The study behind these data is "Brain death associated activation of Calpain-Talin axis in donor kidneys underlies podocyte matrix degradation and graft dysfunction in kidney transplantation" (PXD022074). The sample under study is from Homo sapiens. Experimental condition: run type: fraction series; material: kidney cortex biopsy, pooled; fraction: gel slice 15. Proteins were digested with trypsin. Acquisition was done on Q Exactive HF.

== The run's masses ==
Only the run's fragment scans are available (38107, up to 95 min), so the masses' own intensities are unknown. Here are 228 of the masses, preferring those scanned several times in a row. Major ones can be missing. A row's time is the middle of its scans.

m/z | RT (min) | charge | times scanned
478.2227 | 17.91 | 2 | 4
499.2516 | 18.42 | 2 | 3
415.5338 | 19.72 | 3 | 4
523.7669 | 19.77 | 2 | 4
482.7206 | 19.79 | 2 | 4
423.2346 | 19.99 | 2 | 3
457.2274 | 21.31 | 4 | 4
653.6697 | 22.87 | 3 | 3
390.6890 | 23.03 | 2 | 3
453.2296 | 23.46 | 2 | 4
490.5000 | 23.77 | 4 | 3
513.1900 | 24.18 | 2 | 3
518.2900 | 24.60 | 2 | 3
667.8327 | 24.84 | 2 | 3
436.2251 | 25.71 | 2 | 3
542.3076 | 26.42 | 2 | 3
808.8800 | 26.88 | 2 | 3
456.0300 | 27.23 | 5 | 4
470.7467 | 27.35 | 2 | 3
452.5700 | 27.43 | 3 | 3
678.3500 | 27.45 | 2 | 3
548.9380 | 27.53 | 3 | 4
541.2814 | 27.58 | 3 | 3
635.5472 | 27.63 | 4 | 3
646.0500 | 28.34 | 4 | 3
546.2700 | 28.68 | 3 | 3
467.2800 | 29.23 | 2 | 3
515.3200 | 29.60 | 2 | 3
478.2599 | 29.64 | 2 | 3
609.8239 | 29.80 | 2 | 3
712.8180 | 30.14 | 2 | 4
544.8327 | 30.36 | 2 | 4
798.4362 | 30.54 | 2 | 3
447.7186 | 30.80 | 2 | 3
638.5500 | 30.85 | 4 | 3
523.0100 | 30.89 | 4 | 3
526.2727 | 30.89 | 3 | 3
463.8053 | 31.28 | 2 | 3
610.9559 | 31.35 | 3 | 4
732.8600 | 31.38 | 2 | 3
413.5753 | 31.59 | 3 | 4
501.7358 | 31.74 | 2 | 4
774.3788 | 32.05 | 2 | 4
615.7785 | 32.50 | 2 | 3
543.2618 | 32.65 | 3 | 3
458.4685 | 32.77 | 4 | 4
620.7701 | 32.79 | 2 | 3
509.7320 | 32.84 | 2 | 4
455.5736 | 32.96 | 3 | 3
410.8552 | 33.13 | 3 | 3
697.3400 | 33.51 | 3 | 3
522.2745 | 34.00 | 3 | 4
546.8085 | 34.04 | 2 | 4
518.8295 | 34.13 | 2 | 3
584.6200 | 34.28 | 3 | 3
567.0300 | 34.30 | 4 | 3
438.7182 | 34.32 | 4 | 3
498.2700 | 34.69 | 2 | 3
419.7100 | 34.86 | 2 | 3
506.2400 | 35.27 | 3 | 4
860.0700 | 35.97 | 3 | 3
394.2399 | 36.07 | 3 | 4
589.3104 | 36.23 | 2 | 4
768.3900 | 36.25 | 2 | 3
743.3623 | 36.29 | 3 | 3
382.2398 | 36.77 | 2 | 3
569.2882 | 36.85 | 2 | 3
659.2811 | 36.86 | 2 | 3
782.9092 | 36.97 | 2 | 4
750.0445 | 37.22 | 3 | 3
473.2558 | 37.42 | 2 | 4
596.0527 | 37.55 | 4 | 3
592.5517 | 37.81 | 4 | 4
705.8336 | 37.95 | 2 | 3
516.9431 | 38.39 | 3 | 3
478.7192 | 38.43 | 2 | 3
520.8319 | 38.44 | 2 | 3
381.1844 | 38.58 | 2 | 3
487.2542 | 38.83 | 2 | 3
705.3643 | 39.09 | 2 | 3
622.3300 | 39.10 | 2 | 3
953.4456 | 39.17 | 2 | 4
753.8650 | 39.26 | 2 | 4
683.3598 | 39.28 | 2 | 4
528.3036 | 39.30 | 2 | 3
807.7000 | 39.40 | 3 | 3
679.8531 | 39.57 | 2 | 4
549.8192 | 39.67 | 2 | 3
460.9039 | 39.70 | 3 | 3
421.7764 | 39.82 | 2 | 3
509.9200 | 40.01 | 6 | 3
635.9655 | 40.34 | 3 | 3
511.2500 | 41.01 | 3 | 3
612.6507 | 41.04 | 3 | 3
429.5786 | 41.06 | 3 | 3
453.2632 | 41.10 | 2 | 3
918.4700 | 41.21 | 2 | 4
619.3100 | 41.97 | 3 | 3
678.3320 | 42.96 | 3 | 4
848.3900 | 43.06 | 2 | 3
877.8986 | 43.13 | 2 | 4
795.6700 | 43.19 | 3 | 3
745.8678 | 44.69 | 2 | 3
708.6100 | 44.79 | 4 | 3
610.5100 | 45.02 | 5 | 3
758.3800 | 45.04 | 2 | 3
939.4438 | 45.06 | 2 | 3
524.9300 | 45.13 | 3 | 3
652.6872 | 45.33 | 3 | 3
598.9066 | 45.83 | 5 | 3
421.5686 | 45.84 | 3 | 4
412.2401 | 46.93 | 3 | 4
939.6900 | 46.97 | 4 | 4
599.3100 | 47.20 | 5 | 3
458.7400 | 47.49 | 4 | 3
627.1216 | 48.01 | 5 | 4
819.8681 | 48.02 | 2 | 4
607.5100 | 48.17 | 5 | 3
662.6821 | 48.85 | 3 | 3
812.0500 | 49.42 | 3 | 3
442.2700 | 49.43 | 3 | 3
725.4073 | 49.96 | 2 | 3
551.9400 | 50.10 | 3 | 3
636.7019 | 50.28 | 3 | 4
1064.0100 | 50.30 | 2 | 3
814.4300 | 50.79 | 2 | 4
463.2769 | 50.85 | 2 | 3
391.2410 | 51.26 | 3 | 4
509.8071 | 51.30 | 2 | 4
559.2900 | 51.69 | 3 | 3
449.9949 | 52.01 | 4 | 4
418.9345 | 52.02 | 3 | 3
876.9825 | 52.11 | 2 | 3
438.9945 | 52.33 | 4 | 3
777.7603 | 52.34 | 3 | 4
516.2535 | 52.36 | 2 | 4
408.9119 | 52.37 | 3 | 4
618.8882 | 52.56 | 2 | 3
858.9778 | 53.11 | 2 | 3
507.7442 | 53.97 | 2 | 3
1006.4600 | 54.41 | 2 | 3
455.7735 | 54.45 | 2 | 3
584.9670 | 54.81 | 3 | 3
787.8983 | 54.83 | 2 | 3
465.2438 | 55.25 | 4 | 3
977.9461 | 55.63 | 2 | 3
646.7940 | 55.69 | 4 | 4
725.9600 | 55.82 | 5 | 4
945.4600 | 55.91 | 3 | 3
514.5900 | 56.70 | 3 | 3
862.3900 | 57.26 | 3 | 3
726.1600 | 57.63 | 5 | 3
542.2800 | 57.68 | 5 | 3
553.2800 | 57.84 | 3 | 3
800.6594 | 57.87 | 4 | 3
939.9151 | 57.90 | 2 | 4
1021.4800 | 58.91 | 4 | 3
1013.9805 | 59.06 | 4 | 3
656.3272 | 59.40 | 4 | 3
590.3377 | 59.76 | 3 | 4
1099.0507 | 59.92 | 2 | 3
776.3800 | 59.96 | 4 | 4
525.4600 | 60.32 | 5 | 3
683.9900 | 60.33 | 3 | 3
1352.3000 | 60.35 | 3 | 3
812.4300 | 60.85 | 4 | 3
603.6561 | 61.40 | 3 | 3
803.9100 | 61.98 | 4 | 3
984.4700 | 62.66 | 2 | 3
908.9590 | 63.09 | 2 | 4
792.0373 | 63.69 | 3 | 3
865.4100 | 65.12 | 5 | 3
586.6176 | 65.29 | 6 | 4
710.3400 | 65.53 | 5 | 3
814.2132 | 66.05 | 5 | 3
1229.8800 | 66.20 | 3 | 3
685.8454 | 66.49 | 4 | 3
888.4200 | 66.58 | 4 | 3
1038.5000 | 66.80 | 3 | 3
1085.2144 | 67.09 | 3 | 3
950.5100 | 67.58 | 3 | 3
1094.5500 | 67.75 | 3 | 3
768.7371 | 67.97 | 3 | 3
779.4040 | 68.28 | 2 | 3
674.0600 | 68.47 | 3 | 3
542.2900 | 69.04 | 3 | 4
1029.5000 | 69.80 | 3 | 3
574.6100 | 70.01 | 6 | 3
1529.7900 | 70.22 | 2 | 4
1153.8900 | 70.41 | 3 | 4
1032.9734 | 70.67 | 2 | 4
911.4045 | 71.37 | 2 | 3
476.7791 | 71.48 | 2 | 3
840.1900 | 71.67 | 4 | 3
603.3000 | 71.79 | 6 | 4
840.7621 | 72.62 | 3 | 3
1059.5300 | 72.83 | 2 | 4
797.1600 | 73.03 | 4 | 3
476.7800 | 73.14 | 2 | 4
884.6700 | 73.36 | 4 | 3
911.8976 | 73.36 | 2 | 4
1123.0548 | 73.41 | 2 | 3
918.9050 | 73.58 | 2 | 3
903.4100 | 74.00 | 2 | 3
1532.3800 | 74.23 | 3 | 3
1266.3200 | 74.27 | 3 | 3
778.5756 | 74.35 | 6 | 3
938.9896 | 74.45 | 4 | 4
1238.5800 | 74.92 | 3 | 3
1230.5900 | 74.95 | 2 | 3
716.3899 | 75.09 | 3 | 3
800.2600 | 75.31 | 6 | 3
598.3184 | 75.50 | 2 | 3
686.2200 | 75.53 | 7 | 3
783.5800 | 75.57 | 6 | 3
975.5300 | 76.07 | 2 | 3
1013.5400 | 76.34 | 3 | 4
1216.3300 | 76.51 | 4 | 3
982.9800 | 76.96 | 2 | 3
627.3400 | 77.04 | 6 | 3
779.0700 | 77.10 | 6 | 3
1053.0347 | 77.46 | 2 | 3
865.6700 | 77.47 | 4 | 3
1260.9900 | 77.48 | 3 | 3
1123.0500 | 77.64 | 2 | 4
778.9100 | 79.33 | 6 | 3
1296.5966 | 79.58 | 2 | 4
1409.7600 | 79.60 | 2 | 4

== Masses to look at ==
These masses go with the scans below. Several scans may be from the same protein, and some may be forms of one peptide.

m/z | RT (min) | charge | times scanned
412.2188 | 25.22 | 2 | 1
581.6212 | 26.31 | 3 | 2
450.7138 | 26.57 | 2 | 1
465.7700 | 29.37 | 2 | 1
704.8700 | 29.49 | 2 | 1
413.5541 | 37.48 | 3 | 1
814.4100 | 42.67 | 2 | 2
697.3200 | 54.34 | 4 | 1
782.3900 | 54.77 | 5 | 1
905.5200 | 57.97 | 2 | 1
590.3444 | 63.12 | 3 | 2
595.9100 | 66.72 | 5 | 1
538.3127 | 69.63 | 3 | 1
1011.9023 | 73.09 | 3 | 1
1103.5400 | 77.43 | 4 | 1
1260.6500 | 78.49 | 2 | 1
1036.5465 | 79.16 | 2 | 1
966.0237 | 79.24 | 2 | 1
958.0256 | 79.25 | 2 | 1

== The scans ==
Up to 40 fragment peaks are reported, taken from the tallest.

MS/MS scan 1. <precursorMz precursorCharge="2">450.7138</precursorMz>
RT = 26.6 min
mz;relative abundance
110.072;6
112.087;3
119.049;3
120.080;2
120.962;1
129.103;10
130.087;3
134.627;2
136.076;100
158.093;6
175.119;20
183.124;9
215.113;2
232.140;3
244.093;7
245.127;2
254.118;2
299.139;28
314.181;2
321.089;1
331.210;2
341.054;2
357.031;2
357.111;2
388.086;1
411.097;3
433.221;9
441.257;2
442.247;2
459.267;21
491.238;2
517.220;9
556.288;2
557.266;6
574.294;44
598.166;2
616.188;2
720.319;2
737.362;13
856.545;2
Candidate peptides: {"YYDAGVGR": "60%", "YDYAGVGR": "15%", "another sequence or form": "25%"}
The peaks leave doubt about the order of one residue pair.
Ion assignments (best match): R-NH3 immonium (112.087) | Y immonium (136.076) | y1-NH3 (158.093) | y1 (175.119) | y2-NH3 (215.113) | y2 (232.140) | int DAG (244.093) | a2 (299.139) | y3-NH3 (314.181) | y3 (331.210) | y5 (459.267) | y6-H2O (556.288) | y6-NH3 (557.266) | y6 (574.294) | y7 (737.362)

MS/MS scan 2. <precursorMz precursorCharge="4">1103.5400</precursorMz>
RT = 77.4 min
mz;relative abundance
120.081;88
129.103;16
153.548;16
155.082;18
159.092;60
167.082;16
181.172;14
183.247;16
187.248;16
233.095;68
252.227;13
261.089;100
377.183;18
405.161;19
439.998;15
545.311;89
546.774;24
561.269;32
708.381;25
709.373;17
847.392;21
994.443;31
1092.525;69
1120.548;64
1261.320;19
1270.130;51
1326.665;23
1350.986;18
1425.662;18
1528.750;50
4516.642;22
Candidate peptides: {"EMVPGSYGVSQAFPC[Carbamidomethyl]FLWLGLC[Carbamidomethyl]PHHIYGLPTGEYPGLMK isolated at M+2": "55%", "another sequence or form": "45%"}
Source protein: Peroxisomal sarcosine oxidase (PIPOX, Q9P0Z9), if the peptide is right
Ion assignments: F immonium (120.081) | y1-H2O (129.103) | int PG (155.082) | W immonium (159.092) | a2 (233.095) | b2 (261.089) | int FPC[Carbamidomethyl] (405.161) | y5 (545.311) | y10 2+ (546.774) | y6 (708.381) | y10 (1092.525) | y20 2+ (1120.548) | y22 2+ (1270.130) | y23 2+ (1326.665) | y26 2+ (1528.750)

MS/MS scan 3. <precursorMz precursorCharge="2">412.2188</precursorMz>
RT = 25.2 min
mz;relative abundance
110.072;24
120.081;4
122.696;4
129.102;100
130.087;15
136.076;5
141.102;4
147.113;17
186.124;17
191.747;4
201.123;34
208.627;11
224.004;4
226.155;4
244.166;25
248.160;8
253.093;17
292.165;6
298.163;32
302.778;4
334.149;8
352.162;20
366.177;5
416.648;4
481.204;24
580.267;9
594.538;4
Candidate peptides: {"DLHDVPK": "98%"}
Source protein: Protein arginine methyltransferase NDUFAF7, mitochondrial (NDUFAF7, Q7L592)
Ion assignments: H immonium (110.072) | y1-H2O (129.102) | y1-NH3 (130.087) | y1 (147.113) | a2 (201.123) | y2-H2O (226.155) | y2 (244.166) | int HD (253.093) | y5 2+ (298.163) | int HDV (352.162) | b3 (366.177) | b4 (481.204) | b5 (580.267)

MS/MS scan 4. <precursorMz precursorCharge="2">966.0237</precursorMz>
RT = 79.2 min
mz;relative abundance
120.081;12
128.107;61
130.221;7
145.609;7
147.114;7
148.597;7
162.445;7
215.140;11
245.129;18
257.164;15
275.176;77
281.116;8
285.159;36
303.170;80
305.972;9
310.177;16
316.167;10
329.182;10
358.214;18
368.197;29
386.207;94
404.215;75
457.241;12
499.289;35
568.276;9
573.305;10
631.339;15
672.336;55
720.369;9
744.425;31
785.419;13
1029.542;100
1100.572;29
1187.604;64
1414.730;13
Candidate peptides: {"[Acetyl]-IFTLNLSAPFISQFYK": "90%"}
Source protein: Adenosine kinase (ADK, P55263)
Ion assignments: F immonium (120.081) | a1 (128.107) | y1 (147.114) | int TL (215.140) | int PF (245.129) | a2 (275.176) | b2-H2O (285.159) | b2 (303.170) | y2 (310.177) | int TLN (329.182) | b3-H2O (386.207) | b3 (404.215) | y3 (457.241) | b4-H2O (499.289) | y4-NH3 (568.276) | b5 (631.339) | y5 (672.336) | int PFISQF (720.369) | b6 (744.425) | y6 (785.419) | y8 (1029.542) | y9 (1100.572) | y10 (1187.604) | y12 (1414.730)

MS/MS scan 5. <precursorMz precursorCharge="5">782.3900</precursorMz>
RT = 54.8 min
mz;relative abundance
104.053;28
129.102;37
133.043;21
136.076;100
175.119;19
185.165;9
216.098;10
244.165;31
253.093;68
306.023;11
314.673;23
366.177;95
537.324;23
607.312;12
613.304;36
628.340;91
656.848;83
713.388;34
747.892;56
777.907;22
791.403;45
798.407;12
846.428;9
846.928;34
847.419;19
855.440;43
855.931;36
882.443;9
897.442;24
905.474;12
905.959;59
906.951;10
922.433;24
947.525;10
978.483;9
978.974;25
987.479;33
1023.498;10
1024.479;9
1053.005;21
Candidate peptides: {"DHLPDLKPEPAVIESC[Carbamidomethyl]MYTNTPDEQFILDRHPK isolated at M+2": "90%"}
Source protein: Peroxisomal sarcosine oxidase (PIPOX, Q9P0Z9)
Ion assignments: M immonium (104.053) | y1-H2O (129.102) | C(cam) immonium (133.043) | Y immonium (136.076) | int TN (216.098) | y2 (244.165) | b2 (253.093) | b3 (366.177) | y4 (537.324) | b11 2+ (607.312) | b12 2+ (656.848) | b13 2+ (713.388) | y12 2+ (747.892) | b14 2+ (777.907) | y13 2+ (798.407) | y14-H2O 2+ (846.428) | y14-NH3 2+ (846.928) | y14 2+ (855.440) | y15-NH3 2+ (897.442) | y15 2+ (905.959) | y16-H2O 2+ (978.483) | y16-NH3 2+ (978.974) | y16 2+ (987.479) | y17 2+ (1053.005)

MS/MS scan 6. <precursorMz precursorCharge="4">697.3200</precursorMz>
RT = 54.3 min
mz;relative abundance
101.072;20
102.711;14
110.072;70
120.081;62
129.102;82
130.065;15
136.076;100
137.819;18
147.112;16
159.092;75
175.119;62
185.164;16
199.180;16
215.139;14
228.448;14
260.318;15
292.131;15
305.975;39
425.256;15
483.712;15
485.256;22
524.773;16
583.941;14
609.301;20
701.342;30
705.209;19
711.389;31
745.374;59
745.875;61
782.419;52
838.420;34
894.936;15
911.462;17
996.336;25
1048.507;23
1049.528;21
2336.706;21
Candidate peptides: {"MM[Oxidation]HEC[Carbamidomethyl]YQIWAQLEHEAGTQLHR isolated at M+2": "45%", "M[Oxidation]MHEC[Carbamidomethyl]YQIWAQLEHEAGTQLHR isolated at M+2": "40%"}
The fragments leave the site open.
Source protein: Peroxisomal sarcosine oxidase (PIPOX, Q9P0Z9)
Ion assignments (best match): Q immonium (101.072) | H immonium (110.072) | Y immonium (136.076) | W immonium (159.092) | y1 (175.119) | int YQ (292.131) | y3 (425.256) | y9 2+ (524.773) | y12-NH3 2+ (701.342) | b5 (705.209) | y6 (711.389) | y13 2+ (745.374) | y13 2+ 13C (745.875) | y7 (782.419) | y14 2+ (838.420) | y8 (911.462) | b7 (996.336)

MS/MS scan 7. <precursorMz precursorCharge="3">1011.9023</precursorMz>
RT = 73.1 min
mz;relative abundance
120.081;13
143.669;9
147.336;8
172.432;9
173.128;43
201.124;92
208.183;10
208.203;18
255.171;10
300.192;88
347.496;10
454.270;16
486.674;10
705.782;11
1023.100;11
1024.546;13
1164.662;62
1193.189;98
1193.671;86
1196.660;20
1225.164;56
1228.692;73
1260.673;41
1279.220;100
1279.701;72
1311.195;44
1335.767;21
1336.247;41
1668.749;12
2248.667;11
Candidate peptides: {"SLVITAGPWTNQLLRPLGIEM[Oxidation]PLQTLR": "60%", "another sequence or form": "40%"}
Source protein: Peroxisomal sarcosine oxidase (PIPOX, Q9P0Z9), if the peptide is right
Ion assignments: a2 (173.128) | b2 (201.124) | b3 (300.192) | y20-CH4SO 2+ (1164.662) | b22-H2O 2+ (1193.671) | y20 2+ (1196.660) | y21 2+ (1225.164) | y22-CH4SO 2+ (1228.692) | y22 2+ (1260.673) | y23 2+ (1311.195)

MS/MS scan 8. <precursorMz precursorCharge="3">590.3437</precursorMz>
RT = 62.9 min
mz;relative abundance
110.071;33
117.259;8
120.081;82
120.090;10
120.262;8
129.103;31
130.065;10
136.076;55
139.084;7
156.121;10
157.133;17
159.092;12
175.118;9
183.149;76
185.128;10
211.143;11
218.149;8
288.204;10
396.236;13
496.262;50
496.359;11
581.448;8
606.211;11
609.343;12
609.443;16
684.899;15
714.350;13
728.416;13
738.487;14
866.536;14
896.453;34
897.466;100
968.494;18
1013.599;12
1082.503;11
Candidate peptides: {"RILLLEQFFLPHSR": "99%"}
Source protein: Peroxisomal sarcosine oxidase (PIPOX, Q9P0Z9)
Ion assignments: H immonium (110.071) | F immonium (120.081) | y1 (175.118) | y4 (496.262) | b4 (496.359) | a5 (581.448) | y5 (609.343) | b5 (609.443) | b6 (738.487) | b7 (866.536) | b8 (1013.599)

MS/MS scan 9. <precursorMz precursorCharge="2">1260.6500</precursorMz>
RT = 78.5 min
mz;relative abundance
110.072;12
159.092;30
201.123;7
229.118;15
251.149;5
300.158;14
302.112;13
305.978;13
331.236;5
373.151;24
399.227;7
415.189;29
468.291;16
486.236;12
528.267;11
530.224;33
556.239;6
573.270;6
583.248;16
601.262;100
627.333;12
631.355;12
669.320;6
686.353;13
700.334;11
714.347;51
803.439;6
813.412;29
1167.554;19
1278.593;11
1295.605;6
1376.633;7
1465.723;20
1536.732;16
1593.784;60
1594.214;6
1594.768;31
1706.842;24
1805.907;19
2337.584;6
Candidate peptides: {"DLWDAIVIGAGIQGC[Carbamidomethyl]FTAYHLAK isolated at M+1": "99%"}
Source protein: Peroxisomal sarcosine oxidase (PIPOX, Q9P0Z9)
Ion assignments: H immonium (110.072) | W immonium (159.092) | a2 (201.123) | b2 (229.118) | int HL (251.149) | int DAI (300.158) | int WD (302.112) | y3 (331.236) | int WDA (373.151) | y4 (468.291) | int LWDA (486.236) | b4 (530.224) | a5 (573.270) | b5-H2O (583.248) | b5 (601.262) | y5 (631.355) | a6 (686.353) | b6 (714.347) | y7 (803.439) | b7 (813.412) | y10 (1167.554) | y11-NH3 (1278.593) | y11 (1295.605) | y13 (1465.723) | y15 (1593.784) | y16 (1706.842)

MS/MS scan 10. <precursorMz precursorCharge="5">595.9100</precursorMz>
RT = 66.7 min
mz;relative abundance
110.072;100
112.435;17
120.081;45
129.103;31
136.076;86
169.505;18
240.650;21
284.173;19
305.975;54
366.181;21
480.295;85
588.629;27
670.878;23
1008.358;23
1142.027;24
Candidate peptides: {"DLHDVPKGYSFYLAHEFFDVLPVHK isolated at M+2": "60%", "another sequence or form": "40%"}
Source protein: Protein arginine methyltransferase NDUFAF7, mitochondrial (NDUFAF7, Q7L592), if the peptide is right
Ion assignments: H immonium (110.072) | F immonium (120.081) | y1-H2O (129.103) | Y immonium (136.076) | y4 2+ (240.650) | y2 (284.173) | b3 (366.181) | y4 (480.295)

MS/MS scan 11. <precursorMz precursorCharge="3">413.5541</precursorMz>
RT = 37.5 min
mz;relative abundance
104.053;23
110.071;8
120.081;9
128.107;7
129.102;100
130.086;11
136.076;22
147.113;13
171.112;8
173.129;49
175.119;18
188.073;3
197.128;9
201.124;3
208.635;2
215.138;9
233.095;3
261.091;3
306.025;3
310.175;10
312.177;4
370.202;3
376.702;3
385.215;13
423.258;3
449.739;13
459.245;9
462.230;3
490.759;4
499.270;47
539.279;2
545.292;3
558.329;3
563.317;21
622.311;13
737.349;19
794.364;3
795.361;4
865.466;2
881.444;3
Candidate peptides: unidentified

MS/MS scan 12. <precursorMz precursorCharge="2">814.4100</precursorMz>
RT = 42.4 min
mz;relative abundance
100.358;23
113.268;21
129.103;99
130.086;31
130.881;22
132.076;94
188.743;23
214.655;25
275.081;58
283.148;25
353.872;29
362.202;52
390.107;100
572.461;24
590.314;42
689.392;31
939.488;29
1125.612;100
Candidate peptides: {"NC[Carbamidomethyl]DISVHLVEVSQK": "90%"}
Source protein: Protein arginine methyltransferase NDUFAF7, mitochondrial (NDUFAF7, Q7L592)
Ion assignments: y1-H2O (129.103) | y1-NH3 (130.086) | b2 (275.081) | y3 (362.202) | b3 (390.107) | y5 (590.314) | y10 (1125.612)

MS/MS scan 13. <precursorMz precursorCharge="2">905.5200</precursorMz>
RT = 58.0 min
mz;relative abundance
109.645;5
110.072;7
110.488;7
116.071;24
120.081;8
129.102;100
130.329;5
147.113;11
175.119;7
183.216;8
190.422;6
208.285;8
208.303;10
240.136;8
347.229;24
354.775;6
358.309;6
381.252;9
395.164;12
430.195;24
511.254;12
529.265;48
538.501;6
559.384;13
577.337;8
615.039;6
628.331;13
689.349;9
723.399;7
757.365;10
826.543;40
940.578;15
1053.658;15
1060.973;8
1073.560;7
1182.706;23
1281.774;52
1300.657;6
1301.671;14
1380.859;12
Candidate peptides: {"DGEKVVEINPGLLVTVK": "99%"}
Source protein: Peroxisomal sarcosine oxidase (PIPOX, Q9P0Z9)
Ion assignments: y1-H2O (129.102) | y1 (147.113) | y3 (347.229) | int PGLL (381.252) | b4 (430.195) | b5-H2O (511.254) | b5 (529.265) | y5 (559.384) | b6 (628.331) | b14-H2O 2+ (723.399) | b7 (757.365) | y8 (826.543) | y9 (940.578) | y10 (1053.658) | y11 (1182.706) | y12 (1281.774) | y13 (1380.859)

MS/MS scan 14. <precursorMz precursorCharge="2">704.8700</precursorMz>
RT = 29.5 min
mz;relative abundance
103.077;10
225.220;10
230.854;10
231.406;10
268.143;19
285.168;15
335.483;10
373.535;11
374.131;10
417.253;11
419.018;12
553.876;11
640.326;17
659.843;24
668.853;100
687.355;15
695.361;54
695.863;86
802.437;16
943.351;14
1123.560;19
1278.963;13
Candidate peptides: no reliable match

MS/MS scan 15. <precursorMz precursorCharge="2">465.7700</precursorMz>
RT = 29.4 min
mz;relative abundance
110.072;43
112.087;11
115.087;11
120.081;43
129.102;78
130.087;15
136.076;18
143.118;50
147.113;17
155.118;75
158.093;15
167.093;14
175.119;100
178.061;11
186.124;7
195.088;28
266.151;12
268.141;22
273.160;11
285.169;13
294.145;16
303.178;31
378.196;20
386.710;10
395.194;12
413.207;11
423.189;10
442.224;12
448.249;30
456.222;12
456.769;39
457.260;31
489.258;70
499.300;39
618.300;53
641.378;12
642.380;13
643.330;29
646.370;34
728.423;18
Candidate peptides: {"QRFPNIR": "90%"}
Source protein: Peroxisomal sarcosine oxidase (PIPOX, Q9P0Z9)
Ion assignments: R-NH3 immonium (112.087) | F immonium (120.081) | y1-NH3 (158.093) | y1 (175.119) | b2-NH3 (268.141) | b2 (285.169) | precursor-H2O 2+ (456.769) | precursor-NH3 2+ (457.260) | y4 (499.300) | b5 (643.330) | y5 (646.370)

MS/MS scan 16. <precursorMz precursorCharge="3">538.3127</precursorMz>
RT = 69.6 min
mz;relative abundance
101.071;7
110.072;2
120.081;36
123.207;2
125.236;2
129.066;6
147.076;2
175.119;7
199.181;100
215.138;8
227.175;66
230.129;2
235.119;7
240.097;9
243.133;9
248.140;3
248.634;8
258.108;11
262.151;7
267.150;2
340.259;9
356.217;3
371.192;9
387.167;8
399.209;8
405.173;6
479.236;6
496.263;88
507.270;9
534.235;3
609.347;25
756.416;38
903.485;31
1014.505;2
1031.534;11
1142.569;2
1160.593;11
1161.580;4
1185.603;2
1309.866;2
Compared with scan 8, this peptide measures about 156.09 Da lighter. Shared peaks include that scan's y1, y4 and y5. Shifted by that mass: that scan's b4 to 340.259 (b3 here).
Candidate peptides: {"ILLLEQFFLPHSR": "99%"}
Source protein: Peroxisomal sarcosine oxidase (PIPOX, Q9P0Z9)
Ion assignments: Q immonium (101.071) | H immonium (110.072) | F immonium (120.081) | y1 (175.119) | a2 (199.181) | int LE-CO (215.138) | b2 (227.175) | int PH (235.119) | int EQ-H2O (240.097) | int LE (243.133) | y4 2+ (248.634) | int EQ (258.108) | y2 (262.151) | b3 (340.259) | int LLE (356.217) | int LEQ (371.192) | y3 (399.209) | y4-NH3 (479.236) | y4 (496.263) | y8-H2O 2+ (507.270) | y5 (609.347) | y6 (756.416) | y7 (903.485) | y8-NH3 (1014.505) | y8 (1031.534) | y9-H2O (1142.569) | y9 (1160.593)

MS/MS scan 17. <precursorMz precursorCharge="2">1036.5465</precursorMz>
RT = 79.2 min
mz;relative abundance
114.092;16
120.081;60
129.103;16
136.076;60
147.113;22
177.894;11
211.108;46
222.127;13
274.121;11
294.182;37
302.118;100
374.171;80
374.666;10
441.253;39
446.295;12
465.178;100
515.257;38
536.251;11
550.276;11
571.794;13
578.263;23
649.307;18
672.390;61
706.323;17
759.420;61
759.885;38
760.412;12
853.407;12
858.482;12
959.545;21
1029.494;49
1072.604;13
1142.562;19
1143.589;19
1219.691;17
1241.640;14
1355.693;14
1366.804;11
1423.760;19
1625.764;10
Candidate peptides: {"[Acetyl]-VC[Carbamidomethyl]YIAGFFLTVSPESVLK": "90%"}
Source protein: Adenosine kinase (ADK, P55263)
Ion assignments: a1 (114.092) | F immonium (120.081) | y1-H2O (129.103) | Y immonium (136.076) | y1 (147.113) | a2 (274.121) | b2 (302.118) | y4 (446.295) | b3 (465.178) | b4 (578.263) | b5 (649.307) | y6 (672.390) | b6 (706.323) | y7 (759.420) | b7 (853.407) | y8 (858.482) | y9 (959.545) | y10 (1072.604) | y11 (1219.691) | y13 (1423.760)

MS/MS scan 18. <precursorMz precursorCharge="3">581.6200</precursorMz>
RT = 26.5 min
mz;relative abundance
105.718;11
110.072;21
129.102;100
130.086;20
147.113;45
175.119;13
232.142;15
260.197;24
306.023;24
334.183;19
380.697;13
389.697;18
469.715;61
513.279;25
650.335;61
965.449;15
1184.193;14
Candidate peptides: {"QRVEHQC[Carbamidomethyl]LSSEELK": "90%"}
Source protein: Peroxisomal sarcosine oxidase (PIPOX, Q9P0Z9)
Ion assignments: H immonium (110.072) | y1-H2O (129.102) | y1-NH3 (130.086) | y1 (147.113) | y2 (260.197) | b6-H2O 2+ (380.697) | b6 2+ (389.697) | b7 2+ (469.715) | b4 (513.279) | b5 (650.335) | y8 (965.449)

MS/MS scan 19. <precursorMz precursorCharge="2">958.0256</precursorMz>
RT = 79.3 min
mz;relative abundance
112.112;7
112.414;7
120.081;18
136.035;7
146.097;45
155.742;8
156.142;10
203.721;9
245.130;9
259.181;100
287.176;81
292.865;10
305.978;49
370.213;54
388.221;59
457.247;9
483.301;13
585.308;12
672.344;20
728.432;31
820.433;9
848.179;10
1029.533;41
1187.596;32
Candidate peptides: {"[Delta:H(2)C(2)]-IFTLNLSAPFISQFYK": "40%", "another sequence or form": "60%"}
Source protein: Adenosine kinase (ADK, P55263), if the peptide is right
Ion assignments: a1 (112.112) | F immonium (120.081) | int PF (245.130) | a2 (259.181) | b2 (287.176) | b3-H2O (370.213) | b3 (388.221) | y3 (457.247) | b4-H2O (483.301) | y4 (585.308) | y5 (672.344) | b6 (728.432) | y8 (1029.533) | y10 (1187.596)

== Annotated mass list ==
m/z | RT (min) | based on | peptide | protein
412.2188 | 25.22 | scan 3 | DLHDVPK | NDUFAF7
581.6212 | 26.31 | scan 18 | QRVEHQC[Carbamidomethyl]LSSEELK | PIPOX
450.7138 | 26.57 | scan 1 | YYDAGVGR (uncertain) | -
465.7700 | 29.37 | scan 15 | QRFPNIR | PIPOX
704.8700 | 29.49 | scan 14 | unknown | -
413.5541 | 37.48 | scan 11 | unknown | -
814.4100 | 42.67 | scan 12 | NC[Carbamidomethyl]DISVHLVEVSQK | NDUFAF7
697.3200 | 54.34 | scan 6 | MM[Oxidation]HEC[Carbamidomethyl]YQIWAQLEHEAGTQLHR isolated at M+2 (site uncertain) | PIPOX
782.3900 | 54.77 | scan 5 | DHLPDLKPEPAVIESC[Carbamidomethyl]MYTNTPDEQFILDRHPK isolated at M+2 | PIPOX
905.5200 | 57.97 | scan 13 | DGEKVVEINPGLLVTVK | PIPOX
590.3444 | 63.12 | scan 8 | RILLLEQFFLPHSR | PIPOX
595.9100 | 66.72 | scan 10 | DLHDVPKGYSFYLAHEFFDVLPVHK isolated at M+2 (uncertain) | NDUFAF7, if the peptide is right
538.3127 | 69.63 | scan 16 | ILLLEQFFLPHSR | PIPOX
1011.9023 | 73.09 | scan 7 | SLVITAGPWTNQLLRPLGIEM[Oxidation]PLQTLR (uncertain) | PIPOX, if the peptide is right
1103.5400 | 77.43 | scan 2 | EMVPGSYGVSQAFPC[Carbamidomethyl]FLWLGLC[Carbamidomethyl]PHHIYGLPTGEYPGLMK isolated at M+2 (uncertain) | PIPOX, if the peptide is right
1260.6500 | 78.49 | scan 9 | DLWDAIVIGAGIQGC[Carbamidomethyl]FTAYHLAK isolated at M+1 | PIPOX
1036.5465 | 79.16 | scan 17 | [Acetyl]-VC[Carbamidomethyl]YIAGFFLTVSPESVLK | ADK
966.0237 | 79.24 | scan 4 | [Acetyl]-IFTLNLSAPFISQFYK | ADK
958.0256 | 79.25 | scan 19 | [Delta:H(2)C(2)]-IFTLNLSAPFISQFYK (only a guess) | ADK, if the peptide is right

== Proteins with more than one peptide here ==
- Scans 3 and 12: 2 peptides of Protein arginine methyltransferase NDUFAF7, mitochondrial (NDUFAF7, Q7L592). These scans cover residues 147-160 and 201-207 of its 441 residues. Scan 10 may belong here too.
- Scans 4 and 17: 2 peptides of Adenosine kinase (ADK, P55263). These scans cover residues 181-198 and 209-224 of its 362 residues. Scan 19 may belong here too.
- Scans 5, 6, 8, 9, 13, 15, 16 and 18: 8 peptides of Peroxisomal sarcosine oxidase (PIPOX, Q9P0Z9). These scans cover residues 6-28, 32-45, 67-88, 113-133, 171-187 and 304-336 of its 390 residues. Scans 2 and 7 may belong here too.